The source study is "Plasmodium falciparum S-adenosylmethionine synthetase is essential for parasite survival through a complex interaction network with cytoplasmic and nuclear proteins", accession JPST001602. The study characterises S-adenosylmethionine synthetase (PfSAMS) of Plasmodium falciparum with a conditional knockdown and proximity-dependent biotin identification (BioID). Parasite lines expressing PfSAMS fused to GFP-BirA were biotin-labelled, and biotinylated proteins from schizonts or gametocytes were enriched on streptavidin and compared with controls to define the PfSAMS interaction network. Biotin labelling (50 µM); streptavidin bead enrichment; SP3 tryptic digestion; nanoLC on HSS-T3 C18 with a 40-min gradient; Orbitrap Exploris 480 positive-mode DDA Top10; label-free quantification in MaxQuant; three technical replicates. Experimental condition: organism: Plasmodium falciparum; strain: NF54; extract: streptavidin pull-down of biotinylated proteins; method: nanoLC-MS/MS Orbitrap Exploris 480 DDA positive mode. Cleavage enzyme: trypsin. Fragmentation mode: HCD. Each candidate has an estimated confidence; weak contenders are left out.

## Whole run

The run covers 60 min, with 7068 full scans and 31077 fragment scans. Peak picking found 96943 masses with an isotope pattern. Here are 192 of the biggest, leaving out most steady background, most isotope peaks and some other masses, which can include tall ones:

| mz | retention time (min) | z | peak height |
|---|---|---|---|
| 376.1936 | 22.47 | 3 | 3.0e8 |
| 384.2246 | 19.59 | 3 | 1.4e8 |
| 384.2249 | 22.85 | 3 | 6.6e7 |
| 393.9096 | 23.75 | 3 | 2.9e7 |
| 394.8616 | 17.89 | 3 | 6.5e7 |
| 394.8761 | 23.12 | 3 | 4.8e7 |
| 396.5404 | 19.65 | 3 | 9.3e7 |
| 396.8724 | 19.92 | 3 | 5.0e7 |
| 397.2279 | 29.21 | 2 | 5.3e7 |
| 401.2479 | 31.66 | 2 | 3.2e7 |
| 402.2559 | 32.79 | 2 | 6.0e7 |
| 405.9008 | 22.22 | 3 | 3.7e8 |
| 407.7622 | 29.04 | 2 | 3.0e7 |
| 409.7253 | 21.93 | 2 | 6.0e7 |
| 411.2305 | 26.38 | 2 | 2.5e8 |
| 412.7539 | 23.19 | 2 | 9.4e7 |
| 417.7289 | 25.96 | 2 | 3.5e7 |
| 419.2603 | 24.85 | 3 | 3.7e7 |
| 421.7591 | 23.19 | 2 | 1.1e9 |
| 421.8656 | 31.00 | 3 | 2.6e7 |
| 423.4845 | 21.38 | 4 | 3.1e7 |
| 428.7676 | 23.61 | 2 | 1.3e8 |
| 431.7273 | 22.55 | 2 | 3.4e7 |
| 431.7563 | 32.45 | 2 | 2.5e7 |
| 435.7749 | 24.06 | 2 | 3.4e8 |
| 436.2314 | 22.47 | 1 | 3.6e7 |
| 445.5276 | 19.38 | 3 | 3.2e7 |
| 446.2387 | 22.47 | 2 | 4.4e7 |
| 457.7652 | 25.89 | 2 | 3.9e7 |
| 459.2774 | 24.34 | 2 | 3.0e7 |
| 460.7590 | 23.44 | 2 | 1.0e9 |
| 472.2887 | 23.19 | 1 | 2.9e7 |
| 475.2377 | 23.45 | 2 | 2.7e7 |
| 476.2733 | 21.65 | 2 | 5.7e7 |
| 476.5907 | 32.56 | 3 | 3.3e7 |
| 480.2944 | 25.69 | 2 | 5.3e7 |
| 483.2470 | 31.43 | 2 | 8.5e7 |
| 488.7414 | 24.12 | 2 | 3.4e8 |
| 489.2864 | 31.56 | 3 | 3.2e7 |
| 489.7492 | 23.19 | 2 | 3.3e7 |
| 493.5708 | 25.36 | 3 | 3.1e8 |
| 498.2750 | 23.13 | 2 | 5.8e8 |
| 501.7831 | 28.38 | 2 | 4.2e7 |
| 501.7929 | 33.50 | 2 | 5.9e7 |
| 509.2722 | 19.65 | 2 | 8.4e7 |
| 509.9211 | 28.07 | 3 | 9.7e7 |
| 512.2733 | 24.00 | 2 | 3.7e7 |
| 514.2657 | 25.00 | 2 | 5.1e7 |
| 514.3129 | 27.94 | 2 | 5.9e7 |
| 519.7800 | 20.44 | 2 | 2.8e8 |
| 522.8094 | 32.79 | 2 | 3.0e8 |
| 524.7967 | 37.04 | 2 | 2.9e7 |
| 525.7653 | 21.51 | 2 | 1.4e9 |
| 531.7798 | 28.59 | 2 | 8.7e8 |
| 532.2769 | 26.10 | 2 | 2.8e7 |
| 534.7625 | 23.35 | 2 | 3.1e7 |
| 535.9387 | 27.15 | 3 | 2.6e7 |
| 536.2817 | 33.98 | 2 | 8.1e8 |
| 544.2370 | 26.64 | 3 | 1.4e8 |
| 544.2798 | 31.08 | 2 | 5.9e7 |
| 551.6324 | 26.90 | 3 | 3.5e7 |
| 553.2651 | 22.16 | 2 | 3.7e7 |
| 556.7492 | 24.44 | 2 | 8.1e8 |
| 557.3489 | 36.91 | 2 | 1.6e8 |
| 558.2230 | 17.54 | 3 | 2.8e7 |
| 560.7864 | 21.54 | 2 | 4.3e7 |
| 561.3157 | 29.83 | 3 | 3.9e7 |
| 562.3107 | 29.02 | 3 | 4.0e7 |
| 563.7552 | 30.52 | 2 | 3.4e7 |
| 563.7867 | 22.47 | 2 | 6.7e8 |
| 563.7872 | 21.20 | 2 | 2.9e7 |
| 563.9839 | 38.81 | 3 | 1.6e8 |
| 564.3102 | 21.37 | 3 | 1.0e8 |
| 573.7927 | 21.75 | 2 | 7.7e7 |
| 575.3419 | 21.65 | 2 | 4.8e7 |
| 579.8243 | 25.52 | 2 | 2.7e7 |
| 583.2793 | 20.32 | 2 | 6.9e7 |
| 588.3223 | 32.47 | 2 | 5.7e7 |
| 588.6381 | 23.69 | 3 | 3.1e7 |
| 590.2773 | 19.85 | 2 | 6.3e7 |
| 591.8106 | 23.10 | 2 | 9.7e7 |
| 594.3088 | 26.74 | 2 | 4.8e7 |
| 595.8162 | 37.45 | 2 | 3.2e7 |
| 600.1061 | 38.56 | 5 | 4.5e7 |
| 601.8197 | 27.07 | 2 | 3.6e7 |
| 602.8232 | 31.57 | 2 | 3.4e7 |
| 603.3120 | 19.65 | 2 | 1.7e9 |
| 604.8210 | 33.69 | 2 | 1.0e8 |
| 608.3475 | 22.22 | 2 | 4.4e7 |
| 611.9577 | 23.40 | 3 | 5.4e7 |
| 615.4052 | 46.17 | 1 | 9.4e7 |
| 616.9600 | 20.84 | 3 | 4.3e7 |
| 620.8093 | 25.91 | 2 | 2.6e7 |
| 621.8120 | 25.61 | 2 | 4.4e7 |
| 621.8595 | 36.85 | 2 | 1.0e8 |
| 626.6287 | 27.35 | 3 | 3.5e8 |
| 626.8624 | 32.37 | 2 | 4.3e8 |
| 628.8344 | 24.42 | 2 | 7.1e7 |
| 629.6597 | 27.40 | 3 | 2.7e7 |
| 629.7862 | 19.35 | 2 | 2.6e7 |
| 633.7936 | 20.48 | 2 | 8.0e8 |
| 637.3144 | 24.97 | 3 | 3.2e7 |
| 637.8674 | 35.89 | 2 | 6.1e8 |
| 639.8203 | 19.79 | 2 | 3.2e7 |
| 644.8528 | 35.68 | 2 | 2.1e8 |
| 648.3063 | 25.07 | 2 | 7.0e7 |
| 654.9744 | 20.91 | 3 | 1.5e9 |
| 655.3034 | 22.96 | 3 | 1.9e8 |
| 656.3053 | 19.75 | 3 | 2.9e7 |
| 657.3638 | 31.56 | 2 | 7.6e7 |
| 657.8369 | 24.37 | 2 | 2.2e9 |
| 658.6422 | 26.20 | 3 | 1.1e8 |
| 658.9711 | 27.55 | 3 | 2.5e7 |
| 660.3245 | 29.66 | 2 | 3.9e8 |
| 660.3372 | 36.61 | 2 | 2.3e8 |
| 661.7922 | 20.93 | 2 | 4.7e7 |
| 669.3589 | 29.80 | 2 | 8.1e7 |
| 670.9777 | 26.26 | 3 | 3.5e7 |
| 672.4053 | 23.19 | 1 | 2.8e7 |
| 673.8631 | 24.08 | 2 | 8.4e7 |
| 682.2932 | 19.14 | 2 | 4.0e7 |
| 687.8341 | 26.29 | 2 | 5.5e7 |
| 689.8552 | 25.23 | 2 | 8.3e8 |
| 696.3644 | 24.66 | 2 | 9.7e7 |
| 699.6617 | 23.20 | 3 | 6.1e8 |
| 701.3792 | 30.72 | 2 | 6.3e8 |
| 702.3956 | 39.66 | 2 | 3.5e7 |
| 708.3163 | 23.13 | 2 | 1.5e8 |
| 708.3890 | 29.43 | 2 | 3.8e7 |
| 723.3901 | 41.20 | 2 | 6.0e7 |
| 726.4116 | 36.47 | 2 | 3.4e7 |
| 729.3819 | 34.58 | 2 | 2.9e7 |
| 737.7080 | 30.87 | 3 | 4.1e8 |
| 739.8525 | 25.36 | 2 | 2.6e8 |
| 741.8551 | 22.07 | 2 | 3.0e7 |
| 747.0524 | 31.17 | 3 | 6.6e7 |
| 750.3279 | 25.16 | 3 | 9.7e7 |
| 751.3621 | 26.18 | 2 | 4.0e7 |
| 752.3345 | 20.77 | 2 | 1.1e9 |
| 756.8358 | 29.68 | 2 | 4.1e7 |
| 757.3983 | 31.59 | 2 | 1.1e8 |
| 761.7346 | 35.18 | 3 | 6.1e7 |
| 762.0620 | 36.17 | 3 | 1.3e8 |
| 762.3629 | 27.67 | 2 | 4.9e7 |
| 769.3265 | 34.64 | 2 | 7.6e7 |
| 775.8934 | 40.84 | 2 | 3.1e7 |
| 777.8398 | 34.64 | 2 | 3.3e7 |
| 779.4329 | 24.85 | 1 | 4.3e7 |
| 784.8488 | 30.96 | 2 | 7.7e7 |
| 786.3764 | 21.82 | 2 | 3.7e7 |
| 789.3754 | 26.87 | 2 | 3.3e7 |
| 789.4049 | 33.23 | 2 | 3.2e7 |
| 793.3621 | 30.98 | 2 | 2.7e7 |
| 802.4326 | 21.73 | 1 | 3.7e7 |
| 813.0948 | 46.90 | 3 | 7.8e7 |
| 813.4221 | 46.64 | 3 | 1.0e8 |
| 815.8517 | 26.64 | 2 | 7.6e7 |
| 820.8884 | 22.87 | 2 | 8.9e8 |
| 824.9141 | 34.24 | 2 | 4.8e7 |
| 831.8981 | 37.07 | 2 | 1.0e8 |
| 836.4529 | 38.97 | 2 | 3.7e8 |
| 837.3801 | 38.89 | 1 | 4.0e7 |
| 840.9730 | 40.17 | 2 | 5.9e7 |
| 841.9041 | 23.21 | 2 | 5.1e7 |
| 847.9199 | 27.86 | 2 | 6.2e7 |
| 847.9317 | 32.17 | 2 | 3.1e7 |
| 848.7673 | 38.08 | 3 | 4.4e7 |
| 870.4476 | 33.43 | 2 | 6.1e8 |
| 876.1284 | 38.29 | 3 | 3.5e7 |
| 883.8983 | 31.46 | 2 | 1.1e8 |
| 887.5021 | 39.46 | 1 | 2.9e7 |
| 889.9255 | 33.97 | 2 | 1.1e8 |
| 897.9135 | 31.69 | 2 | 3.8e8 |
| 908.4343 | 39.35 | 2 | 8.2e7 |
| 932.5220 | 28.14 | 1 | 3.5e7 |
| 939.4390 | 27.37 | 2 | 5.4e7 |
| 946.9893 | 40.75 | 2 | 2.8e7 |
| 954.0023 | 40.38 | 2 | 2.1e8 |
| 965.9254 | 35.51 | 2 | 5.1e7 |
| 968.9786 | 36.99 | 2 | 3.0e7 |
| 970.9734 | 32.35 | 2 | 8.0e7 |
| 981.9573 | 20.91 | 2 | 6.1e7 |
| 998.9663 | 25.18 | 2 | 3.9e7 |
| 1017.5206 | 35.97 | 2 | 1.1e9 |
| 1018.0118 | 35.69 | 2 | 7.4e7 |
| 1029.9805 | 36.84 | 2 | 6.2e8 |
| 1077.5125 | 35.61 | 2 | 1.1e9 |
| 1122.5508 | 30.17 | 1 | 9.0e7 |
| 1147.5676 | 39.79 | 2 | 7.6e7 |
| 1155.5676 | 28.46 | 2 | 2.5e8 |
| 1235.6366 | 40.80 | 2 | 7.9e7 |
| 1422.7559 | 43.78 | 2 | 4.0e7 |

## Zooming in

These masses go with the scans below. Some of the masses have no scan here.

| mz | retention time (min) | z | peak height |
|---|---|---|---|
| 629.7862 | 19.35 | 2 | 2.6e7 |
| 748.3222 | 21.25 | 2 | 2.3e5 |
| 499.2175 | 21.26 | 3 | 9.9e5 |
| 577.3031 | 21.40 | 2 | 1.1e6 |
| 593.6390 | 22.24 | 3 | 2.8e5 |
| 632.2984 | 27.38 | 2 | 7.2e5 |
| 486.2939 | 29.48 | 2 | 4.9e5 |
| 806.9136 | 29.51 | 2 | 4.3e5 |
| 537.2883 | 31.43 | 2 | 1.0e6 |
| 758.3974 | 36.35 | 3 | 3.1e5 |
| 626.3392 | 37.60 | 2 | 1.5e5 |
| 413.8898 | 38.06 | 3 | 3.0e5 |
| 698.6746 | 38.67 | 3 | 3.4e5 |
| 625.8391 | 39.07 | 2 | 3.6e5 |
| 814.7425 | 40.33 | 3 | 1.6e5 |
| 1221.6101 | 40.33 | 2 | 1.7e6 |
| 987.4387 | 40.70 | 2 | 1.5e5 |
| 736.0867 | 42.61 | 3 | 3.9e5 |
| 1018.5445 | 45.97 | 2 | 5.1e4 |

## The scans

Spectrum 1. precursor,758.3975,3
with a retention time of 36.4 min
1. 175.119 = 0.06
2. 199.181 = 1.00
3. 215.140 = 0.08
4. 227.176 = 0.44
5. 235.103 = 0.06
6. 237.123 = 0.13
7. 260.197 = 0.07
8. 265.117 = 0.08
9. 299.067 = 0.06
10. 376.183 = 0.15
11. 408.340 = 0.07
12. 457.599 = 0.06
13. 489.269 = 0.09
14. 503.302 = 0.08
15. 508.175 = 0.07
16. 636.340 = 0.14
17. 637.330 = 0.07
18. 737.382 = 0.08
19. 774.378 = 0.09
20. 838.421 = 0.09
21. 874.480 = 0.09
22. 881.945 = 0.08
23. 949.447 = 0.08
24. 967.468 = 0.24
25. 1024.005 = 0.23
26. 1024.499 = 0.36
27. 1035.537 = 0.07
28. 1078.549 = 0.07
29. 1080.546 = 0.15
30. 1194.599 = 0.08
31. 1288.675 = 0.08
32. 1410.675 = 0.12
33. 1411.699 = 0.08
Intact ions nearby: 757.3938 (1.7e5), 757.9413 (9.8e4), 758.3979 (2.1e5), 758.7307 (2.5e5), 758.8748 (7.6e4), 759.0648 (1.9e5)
ID: ILLGDTLHDTNIETTFLNDK (0.99)
Assignments: 376.183 y3, 489.269 y4, 636.340 y5, 737.382 y6, 838.421 y7, 967.468 y8, 1080.546 y9, 1194.599 y10, 1410.675 y12, 774.378 y13++, 1024.005 y18++, 227.176 b2, 949.447 y8-H2O, 1288.675 b12-H2O, 199.181 a2, 215.140 internal TL, 1024.499 y18++ 13C

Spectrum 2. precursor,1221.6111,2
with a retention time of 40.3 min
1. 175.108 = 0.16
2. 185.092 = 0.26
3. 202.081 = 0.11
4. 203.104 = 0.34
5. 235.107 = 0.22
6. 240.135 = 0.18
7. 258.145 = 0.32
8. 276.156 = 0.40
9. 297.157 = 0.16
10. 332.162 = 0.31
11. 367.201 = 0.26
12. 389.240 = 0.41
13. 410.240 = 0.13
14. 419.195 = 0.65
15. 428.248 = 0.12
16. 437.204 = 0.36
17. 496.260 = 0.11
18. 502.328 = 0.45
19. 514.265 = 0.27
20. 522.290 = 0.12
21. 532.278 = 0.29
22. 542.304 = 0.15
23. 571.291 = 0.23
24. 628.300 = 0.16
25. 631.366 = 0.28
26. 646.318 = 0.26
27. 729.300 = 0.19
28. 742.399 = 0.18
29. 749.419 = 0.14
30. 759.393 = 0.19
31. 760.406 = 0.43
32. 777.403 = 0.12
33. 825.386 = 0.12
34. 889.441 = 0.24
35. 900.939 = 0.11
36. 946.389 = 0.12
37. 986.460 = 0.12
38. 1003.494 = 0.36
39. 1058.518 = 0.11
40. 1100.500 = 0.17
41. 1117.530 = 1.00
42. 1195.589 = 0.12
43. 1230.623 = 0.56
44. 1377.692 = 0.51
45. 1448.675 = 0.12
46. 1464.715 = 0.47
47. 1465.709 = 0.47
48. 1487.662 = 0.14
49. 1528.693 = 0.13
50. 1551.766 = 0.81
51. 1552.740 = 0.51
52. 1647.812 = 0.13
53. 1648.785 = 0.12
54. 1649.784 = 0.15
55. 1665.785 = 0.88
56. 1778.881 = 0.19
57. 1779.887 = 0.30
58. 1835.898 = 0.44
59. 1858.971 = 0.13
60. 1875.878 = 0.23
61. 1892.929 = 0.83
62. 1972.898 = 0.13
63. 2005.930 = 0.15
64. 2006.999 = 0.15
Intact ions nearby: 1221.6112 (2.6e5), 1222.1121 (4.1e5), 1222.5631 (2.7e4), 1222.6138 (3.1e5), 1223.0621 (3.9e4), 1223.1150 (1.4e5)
ID: TTFSLGGLNSSFINNEEELIEK (0.99)
Assignments: 276.156 y2, 389.240 y3, 502.328 y4, 631.366 y5, 760.406 y6, 889.441 y7, 1003.494 y8, 1117.530 y9, 1230.623 y10, 1377.692 y11, 1464.715 y12, 1551.766 y13, 1665.785 y14, 1778.881 y15, 1835.898 y16, 1892.929 y17, 203.104 b2, 437.204 b4, 777.403 b8, 258.145 y2-H2O, 742.399 y6-H2O, 986.460 y8-NH3, 1100.500 y9-NH3, 1647.812 y14-H2O, 1648.785 y14-NH3, 1875.878 y17-NH3, 185.092 b2-H2O, 332.162 b3-H2O, 419.195 b4-H2O, 532.278 b5-H2O, 646.318 b7-H2O, 759.393 b8-H2O, 175.108 a2, 749.419 a8, 202.081 internal NS, 235.107 internal FS, 1465.709 y12 13C, 1649.784 y14-NH3 13C, 1779.887 y15 13C

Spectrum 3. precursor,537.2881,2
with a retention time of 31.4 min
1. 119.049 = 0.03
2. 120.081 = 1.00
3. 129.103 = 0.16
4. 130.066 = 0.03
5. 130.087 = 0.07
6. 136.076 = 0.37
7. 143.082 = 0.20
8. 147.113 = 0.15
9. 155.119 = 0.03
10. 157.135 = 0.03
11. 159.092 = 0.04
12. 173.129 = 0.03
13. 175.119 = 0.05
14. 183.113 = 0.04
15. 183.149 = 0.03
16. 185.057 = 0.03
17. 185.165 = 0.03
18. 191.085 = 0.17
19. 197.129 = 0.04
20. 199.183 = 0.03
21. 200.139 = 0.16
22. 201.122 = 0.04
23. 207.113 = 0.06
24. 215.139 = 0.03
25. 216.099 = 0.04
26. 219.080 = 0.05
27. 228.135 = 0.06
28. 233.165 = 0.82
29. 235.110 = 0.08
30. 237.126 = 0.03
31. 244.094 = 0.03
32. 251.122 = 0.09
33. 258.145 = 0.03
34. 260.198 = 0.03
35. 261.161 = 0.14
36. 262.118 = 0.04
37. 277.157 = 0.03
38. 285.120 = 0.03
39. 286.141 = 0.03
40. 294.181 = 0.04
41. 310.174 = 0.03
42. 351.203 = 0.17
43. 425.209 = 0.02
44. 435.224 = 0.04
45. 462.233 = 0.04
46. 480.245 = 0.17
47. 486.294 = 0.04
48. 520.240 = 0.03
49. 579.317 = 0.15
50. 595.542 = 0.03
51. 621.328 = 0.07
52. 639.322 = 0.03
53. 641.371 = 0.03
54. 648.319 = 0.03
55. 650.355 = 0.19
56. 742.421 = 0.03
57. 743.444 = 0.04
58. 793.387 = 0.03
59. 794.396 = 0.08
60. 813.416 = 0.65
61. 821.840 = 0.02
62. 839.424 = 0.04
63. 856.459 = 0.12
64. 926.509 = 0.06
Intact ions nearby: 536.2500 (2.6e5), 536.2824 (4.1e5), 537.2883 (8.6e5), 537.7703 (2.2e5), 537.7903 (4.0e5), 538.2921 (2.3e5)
ID: FIYAVEGFK (0.99)
Assignments: 147.113 y1, 294.181 y2, 351.203 y3, 480.245 y4, 579.317 y5, 650.355 y6, 813.416 y7, 926.509 y8, 261.161 b2, 129.103 y1-H2O, 130.087 y1-NH3, 277.157 y2-NH3, 462.233 y4-H2O, 233.165 a2, 207.113 internal YA-CO, 235.110 internal YA, 286.141 internal VEG, 120.081 imm. F, 136.076 imm. Y

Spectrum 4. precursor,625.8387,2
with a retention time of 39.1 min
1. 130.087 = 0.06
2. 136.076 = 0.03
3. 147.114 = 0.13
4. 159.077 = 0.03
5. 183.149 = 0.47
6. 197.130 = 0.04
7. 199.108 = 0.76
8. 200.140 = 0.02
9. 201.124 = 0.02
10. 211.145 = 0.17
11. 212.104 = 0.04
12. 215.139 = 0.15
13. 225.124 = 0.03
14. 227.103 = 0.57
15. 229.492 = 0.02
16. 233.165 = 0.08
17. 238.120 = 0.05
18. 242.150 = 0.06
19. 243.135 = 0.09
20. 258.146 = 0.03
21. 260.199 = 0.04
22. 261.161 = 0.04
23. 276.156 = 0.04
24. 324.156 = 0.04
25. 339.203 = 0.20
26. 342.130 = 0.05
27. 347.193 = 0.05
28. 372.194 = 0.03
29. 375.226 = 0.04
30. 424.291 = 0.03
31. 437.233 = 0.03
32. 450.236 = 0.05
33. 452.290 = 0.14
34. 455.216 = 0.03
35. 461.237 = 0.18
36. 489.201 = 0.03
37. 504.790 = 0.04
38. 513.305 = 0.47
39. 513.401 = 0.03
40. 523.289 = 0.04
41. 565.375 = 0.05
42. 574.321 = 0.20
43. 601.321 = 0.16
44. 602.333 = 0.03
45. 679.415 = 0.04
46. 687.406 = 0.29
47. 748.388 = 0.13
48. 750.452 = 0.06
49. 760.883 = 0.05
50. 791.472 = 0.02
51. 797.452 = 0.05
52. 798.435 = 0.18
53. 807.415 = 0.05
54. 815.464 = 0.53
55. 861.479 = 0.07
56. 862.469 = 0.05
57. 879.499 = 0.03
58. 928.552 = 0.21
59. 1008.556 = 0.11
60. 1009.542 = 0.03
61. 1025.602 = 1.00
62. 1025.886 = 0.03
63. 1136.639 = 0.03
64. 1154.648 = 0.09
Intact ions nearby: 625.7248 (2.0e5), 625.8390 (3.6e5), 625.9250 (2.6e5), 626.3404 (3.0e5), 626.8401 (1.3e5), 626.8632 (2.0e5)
ID: ELFIFPEDIK (0.90)
Assignments: 147.114 y1, 260.199 y2, 375.226 y3, 601.321 y5, 748.388 y6, 861.479 y7, 1008.556 y8, 243.135 b2, 130.087 y1-NH3, 225.124 b2-H2O, 372.194 b3-H2O, 215.139 a2

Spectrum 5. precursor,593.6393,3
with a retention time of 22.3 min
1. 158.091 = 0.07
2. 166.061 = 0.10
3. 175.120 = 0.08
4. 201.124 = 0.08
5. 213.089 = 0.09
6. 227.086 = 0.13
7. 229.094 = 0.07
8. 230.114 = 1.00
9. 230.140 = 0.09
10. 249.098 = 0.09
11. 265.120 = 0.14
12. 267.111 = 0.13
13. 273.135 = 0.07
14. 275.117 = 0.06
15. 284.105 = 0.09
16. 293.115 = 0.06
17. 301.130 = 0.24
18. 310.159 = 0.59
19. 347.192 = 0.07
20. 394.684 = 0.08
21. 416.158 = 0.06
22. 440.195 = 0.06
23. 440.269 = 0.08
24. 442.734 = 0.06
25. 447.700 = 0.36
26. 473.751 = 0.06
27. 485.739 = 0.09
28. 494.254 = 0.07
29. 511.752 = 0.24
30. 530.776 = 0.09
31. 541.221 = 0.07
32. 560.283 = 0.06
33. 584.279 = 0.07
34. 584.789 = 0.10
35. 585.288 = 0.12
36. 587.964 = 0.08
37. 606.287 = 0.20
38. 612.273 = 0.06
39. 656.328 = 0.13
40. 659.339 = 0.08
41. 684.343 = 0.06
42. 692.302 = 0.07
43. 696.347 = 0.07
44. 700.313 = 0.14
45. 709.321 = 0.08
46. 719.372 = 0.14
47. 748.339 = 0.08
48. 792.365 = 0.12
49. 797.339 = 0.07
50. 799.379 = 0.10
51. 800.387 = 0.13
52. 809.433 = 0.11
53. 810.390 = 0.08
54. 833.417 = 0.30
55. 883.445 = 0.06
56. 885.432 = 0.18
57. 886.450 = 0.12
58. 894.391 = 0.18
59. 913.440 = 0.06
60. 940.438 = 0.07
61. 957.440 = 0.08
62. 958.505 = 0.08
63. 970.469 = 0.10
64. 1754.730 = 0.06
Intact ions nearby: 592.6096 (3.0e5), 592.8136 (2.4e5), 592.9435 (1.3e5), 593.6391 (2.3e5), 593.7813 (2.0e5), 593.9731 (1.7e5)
ID: K(bio)INNIHNITSNER (0.90)
Assignments: 175.120 y1, 606.287 y5, 719.372 y6, 833.417 y7, 970.469 y8, 485.739 y8++, 656.328 y11++, 696.347 b4, 809.433 b5, 473.751 b6++, 530.776 b7++, 158.091 y1-NH3, 440.269 a2, 587.964 precursor-NH3+++

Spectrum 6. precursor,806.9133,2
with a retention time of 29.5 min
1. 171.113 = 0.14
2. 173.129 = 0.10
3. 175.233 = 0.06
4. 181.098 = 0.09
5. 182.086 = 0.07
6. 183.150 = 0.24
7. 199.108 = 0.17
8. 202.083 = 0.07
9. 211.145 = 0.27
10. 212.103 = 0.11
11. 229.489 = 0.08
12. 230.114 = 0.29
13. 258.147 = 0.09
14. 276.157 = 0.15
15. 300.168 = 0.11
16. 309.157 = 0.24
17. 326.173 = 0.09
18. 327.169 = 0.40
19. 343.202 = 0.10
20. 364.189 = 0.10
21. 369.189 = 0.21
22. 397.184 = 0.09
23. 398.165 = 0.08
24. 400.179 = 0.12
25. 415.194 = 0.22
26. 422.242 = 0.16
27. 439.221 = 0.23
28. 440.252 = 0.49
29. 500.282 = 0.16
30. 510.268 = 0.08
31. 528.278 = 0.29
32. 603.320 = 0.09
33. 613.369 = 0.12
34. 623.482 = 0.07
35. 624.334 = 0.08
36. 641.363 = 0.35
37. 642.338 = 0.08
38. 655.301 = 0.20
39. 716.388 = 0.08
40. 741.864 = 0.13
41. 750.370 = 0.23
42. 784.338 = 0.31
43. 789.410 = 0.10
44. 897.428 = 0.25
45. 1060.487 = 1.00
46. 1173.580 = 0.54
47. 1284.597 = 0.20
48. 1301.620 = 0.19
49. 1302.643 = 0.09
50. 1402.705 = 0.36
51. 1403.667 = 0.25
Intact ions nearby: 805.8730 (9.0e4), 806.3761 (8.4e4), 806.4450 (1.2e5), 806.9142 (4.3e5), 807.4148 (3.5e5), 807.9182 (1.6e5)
ID: LPTQIYIESEYEK (0.99)
Assignments: 276.157 y2, 439.221 y3, 655.301 y5, 784.338 y6, 897.428 y7, 1060.487 y8, 1173.580 y9, 1301.620 y10, 750.370 y12++, 211.145 b2, 440.252 b4, 258.147 y2-H2O, 1284.597 y10-NH3, 741.864 y12-NH3++, 422.242 b4-H2O, 183.150 a2, 171.113 internal PT-CO, 181.098 internal PT-H2O, 199.108 internal PT, 212.103 internal TQ-H2O, 230.114 internal TQ, 309.157 internal PTQ-H2O, 327.169 internal PTQ, 343.202 internal TQI, 603.320 internal PTQIY

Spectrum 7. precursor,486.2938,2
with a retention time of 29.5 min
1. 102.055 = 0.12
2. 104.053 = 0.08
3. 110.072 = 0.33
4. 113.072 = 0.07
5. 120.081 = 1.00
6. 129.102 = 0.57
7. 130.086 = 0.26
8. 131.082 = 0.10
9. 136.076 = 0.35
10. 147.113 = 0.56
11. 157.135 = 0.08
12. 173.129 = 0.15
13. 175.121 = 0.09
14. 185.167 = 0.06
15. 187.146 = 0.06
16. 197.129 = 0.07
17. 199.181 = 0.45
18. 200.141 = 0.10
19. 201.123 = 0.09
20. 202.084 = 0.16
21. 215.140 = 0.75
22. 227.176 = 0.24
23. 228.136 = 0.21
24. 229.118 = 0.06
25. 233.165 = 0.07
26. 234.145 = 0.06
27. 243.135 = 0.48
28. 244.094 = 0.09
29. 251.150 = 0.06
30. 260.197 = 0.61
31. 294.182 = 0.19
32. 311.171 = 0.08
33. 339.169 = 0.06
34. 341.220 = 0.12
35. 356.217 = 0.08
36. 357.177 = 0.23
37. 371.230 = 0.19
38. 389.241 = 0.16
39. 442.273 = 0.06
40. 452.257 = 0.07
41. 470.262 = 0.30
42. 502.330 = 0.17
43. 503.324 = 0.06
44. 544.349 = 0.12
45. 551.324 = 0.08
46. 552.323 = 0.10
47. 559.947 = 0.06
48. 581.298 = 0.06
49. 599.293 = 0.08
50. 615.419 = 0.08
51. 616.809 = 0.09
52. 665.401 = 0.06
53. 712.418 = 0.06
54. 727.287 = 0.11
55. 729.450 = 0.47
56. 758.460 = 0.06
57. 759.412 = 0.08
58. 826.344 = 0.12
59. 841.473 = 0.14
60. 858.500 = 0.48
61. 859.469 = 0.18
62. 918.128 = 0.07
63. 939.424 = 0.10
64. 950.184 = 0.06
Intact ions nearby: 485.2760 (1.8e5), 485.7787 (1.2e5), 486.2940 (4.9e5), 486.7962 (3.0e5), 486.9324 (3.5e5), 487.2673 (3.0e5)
ID: IENLIEIK (0.99)
Assignments: 147.113 y1, 260.197 y2, 389.241 y3, 502.330 y4, 615.419 y5, 729.450 y6, 858.500 y7, 243.135 b2, 357.177 b3, 470.262 b4, 129.102 y1-H2O, 130.086 y1-NH3, 371.230 y3-H2O, 712.418 y6-NH3, 841.473 y7-NH3, 339.169 b3-H2O, 452.257 b4-H2O, 215.140 a2, 199.181 internal LI-CO, 200.141 internal NL-CO, 227.176 internal LI, 228.136 internal NL, 244.094 internal EN, 341.220 internal NLI, 356.217 internal LIE, 102.055 imm. E

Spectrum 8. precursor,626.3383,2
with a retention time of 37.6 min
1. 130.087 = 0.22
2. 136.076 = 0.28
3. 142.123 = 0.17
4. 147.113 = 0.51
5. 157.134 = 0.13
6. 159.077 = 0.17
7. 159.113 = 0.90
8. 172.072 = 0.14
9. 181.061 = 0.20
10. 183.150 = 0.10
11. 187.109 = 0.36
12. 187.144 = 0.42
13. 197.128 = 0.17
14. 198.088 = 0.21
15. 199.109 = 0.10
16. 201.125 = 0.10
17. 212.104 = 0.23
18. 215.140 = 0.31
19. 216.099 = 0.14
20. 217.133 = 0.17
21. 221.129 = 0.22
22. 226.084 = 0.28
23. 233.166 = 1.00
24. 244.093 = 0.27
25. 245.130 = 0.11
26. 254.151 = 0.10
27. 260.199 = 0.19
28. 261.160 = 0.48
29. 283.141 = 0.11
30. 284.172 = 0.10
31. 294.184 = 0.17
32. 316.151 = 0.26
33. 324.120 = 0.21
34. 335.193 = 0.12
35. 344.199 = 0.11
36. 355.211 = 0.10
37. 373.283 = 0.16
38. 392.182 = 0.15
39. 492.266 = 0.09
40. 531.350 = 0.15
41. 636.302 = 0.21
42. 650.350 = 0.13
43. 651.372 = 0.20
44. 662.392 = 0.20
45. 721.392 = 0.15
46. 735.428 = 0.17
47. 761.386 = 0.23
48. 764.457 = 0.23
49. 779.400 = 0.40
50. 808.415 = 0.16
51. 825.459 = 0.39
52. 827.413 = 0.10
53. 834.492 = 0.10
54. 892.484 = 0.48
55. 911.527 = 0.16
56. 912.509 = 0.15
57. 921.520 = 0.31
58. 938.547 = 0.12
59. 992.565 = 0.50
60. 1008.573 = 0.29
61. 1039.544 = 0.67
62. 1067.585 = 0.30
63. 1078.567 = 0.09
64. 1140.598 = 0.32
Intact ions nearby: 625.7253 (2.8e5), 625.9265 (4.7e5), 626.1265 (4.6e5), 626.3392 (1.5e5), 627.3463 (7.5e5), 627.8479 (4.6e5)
ID: QDPFLYDIIK (0.99)
Assignments: 147.113 y1, 260.199 y2, 373.283 y3, 651.372 y5, 764.457 y6, 911.527 y7, 1008.573 y8, 244.093 b2, 130.087 y1-NH3, 226.084 b2-H2O, 324.120 b3-NH3, 216.099 a2, 392.182 internal LYD, 636.302 internal PFLYD, 136.076 imm. Y
Likely also present: FLASVSTVLTSK, charge 2, m/z 626.86; its peaks: 261.160 b2, 335.193 y3, 735.428 y7, 834.492 y8, 921.520 y9, 992.565 y10

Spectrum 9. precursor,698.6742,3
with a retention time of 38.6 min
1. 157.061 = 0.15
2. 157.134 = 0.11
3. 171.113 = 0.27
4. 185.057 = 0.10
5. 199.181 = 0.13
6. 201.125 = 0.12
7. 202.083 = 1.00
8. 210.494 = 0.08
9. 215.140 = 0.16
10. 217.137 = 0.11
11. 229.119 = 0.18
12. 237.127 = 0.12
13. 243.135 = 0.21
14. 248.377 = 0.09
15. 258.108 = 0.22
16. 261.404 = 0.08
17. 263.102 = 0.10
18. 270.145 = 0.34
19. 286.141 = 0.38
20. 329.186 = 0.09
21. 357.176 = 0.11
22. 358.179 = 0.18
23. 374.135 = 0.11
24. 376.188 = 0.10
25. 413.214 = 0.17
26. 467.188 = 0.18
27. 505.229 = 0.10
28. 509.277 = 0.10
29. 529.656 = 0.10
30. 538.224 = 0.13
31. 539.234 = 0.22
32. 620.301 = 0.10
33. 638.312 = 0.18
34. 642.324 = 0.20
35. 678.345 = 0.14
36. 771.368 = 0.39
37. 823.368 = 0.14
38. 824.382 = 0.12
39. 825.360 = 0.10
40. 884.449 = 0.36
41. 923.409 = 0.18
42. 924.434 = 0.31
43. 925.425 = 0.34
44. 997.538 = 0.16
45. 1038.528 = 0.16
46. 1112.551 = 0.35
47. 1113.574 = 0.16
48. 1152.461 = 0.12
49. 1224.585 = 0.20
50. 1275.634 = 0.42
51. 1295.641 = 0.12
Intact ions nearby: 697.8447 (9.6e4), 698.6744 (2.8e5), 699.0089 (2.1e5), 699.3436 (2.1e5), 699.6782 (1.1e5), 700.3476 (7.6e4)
ID: SNIEFDIYDIIETQHEK (0.99)
Assignments: 413.214 y3, 642.324 y5, 771.368 y6, 884.449 y7, 997.538 y8, 1112.551 y9, 1275.634 y10, 638.312 y10++, 202.083 b2, 185.057 b2-NH3, 357.176 internal NIE, 376.188 internal FDI, 505.229 internal IEFD

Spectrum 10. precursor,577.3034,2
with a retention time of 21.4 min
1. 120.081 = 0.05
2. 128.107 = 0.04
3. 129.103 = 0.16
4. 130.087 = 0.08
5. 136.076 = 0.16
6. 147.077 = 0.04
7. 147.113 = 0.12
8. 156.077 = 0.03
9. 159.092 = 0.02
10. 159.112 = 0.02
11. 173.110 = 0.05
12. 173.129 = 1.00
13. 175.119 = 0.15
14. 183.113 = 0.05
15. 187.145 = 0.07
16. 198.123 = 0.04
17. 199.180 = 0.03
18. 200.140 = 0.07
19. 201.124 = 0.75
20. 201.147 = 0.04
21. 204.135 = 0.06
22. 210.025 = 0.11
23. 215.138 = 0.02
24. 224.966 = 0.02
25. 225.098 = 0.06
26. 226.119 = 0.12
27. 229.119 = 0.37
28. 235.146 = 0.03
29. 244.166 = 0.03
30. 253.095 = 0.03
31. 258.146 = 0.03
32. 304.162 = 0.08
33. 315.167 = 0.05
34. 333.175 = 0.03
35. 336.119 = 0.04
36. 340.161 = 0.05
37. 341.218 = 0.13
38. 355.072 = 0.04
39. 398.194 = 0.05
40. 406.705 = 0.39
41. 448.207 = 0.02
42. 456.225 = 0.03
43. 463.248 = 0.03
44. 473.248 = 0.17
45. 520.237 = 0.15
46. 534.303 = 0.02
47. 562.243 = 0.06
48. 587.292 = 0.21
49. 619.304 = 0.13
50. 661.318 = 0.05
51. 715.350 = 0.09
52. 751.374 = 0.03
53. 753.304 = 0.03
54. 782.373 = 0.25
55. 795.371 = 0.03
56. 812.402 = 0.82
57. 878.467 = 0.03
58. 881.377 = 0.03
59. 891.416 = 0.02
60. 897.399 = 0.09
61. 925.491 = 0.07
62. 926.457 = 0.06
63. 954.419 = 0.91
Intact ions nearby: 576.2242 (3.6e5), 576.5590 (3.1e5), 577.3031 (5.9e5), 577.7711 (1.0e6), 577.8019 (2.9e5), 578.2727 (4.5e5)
ID: DILPQNPSNR (0.99)
Assignments: 175.119 y1, 473.248 y4, 587.292 y5, 715.350 y6, 812.402 y7, 406.705 y7++, 925.491 y8, 463.248 y8++, 229.119 b2, 456.225 y4-NH3, 795.371 y7-NH3, 398.194 y7-NH3++, 201.124 a2, 340.161 internal PQN

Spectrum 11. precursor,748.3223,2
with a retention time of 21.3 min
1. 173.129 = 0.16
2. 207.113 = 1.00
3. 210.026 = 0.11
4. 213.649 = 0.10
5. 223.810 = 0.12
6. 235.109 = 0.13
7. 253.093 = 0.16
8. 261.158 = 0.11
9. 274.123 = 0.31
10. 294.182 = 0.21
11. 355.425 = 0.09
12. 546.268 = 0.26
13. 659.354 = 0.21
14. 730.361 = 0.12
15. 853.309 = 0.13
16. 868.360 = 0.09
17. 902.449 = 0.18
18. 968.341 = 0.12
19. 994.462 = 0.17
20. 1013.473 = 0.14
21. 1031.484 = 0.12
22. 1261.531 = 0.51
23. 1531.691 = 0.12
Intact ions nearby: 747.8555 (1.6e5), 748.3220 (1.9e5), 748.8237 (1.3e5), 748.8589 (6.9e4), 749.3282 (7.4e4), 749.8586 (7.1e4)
ID: AYDDENELHDFK (0.99)
Assignments: 294.182 y2, 546.268 y4, 659.354 y5, 902.449 y7, 1031.484 y8, 1261.531 y10, 235.109 b2, 1013.473 y8-H2O, 207.113 a2, 253.093 internal HD

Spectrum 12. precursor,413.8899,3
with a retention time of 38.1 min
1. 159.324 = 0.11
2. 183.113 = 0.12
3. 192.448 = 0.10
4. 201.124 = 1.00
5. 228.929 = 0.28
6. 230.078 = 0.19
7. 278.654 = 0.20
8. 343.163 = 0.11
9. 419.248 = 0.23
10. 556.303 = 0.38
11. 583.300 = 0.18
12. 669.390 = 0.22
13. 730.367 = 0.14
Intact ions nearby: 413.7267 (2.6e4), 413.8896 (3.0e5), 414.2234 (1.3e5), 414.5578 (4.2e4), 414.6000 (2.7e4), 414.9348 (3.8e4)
ID: DLNDLIHLMR (0.90)
Assignments: 419.248 y3, 556.303 y4, 278.654 y4++, 669.390 y5, 343.163 b3, 201.124 a2, 230.078 internal ND

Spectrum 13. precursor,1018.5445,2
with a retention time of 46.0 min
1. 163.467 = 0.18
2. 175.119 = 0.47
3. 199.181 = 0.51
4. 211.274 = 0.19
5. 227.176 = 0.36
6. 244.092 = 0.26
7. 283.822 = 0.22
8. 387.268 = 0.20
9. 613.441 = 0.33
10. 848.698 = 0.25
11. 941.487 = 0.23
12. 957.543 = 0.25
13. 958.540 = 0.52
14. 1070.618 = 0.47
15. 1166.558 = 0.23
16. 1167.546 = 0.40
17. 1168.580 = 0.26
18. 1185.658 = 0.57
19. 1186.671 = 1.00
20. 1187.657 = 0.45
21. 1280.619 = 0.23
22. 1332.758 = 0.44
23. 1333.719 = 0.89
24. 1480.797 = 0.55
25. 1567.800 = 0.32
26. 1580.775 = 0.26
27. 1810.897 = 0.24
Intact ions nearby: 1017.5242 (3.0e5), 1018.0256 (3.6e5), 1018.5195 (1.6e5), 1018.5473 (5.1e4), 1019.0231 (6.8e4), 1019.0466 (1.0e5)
ID: LLENSFFDLNDDILIVR (0.90)
Assignments: 175.119 y1, 387.268 y3, 613.441 y5, 957.543 y8, 1070.618 y9, 1185.658 y10, 227.176 b2, 199.181 a2

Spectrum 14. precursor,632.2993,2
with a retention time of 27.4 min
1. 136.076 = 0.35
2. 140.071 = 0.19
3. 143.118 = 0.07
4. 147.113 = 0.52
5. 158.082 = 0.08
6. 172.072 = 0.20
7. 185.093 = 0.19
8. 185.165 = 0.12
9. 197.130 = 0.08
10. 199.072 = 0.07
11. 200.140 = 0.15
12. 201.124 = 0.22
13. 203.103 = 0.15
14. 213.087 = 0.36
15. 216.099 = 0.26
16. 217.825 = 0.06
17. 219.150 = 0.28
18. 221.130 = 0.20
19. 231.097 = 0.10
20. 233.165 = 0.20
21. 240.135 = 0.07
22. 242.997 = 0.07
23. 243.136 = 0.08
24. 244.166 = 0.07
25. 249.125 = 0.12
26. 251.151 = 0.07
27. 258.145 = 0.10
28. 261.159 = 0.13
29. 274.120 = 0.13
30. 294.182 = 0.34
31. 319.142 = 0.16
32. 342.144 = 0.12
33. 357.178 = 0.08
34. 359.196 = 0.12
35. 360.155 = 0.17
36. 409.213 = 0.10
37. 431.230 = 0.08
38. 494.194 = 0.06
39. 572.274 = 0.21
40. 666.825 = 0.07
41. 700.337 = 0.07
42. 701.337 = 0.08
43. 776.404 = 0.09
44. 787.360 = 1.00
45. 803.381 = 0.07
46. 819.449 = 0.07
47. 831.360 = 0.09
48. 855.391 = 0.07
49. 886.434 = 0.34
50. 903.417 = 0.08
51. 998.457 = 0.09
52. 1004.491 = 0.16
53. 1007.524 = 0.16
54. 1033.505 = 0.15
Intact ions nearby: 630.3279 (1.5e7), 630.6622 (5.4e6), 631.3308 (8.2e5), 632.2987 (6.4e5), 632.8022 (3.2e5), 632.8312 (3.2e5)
ID: ETFVSQYDFK (0.99)
Assignments: 147.113 y1, 294.182 y2, 409.213 y3, 572.274 y4, 700.337 y5, 787.360 y6, 886.434 y7, 1033.505 y8, 231.097 b2, 855.391 b7, 213.087 b2-H2O, 360.155 b3-H2O, 203.103 a2, 216.099 internal SQ, 221.130 internal TF-CO, 249.125 internal TF, 494.194 internal SQYD, 136.076 imm. Y

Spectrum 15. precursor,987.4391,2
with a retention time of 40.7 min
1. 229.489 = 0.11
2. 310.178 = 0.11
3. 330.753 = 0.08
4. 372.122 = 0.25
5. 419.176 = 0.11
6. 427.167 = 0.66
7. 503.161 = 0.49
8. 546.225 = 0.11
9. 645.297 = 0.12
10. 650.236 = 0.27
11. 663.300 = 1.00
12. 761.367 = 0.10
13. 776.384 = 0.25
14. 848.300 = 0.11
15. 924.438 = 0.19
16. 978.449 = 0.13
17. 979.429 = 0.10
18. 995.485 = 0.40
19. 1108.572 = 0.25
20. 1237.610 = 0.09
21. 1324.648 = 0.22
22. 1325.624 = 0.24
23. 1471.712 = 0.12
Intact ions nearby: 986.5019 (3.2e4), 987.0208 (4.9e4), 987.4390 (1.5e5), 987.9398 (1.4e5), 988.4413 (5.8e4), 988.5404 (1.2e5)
ID: C(pyrocam)LDMFSELAENKENYK (0.70)
Assignments: 310.178 y2, 924.438 y7, 995.485 y8, 1108.572 y9, 1237.610 y10, 1324.648 y11, 1471.712 y12, 372.122 b3, 503.161 b4, 650.236 b5, 978.449 y8-NH3, 848.300 b7-H2O

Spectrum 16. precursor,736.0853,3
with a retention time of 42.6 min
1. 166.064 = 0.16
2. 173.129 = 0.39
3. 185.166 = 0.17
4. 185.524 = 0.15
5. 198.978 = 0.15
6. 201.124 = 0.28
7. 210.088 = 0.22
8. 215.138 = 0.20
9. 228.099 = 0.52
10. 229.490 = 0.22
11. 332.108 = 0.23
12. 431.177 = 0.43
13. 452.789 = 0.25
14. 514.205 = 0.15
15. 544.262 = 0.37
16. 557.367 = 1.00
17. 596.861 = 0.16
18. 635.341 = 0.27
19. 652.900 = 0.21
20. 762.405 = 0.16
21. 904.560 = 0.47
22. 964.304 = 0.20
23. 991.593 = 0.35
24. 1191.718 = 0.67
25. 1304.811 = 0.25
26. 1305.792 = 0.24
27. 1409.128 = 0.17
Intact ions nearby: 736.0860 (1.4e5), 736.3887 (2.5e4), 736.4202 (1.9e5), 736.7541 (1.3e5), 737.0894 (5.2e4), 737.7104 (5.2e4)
ID: ASSLSDEVLISLSPHIPISIK (0.90)
Assignments: 557.367 y5, 904.560 y8, 452.789 y8++, 991.593 y9, 1191.718 y11, 1304.811 y12, 652.900 y12++, 228.099 b3-H2O, 173.129 internal SL-CO, 201.124 internal SL, 332.108 internal SDE, 431.177 internal SDEV

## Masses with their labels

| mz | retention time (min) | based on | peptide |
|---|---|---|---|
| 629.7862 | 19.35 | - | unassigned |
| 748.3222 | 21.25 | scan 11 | AYDDENELHDFK |
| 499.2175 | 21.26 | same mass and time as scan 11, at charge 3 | AYDDENELHDFK |
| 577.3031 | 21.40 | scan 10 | DILPQNPSNR |
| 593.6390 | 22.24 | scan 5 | K(bio)INNIHNITSNER |
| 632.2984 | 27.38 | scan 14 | ETFVSQYDFK |
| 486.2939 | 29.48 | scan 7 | IENLIEIK |
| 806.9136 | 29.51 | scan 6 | LPTQIYIESEYEK |
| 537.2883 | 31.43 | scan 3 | FIYAVEGFK |
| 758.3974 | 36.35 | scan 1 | ILLGDTLHDTNIETTFLNDK |
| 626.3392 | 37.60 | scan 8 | QDPFLYDIIK |
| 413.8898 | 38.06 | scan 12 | DLNDLIHLMR |
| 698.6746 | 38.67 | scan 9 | SNIEFDIYDIIETQHEK |
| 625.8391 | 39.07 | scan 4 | ELFIFPEDIK |
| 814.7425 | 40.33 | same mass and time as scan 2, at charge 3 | TTFSLGGLNSSFINNEEELIEK |
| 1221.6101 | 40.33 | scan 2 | TTFSLGGLNSSFINNEEELIEK |
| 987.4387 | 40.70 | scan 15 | C(pyrocam)LDMFSELAENKENYK (uncertain) |
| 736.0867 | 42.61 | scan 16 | ASSLSDEVLISLSPHIPISIK |
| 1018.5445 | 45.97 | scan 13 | LLENSFFDLNDDILIVR |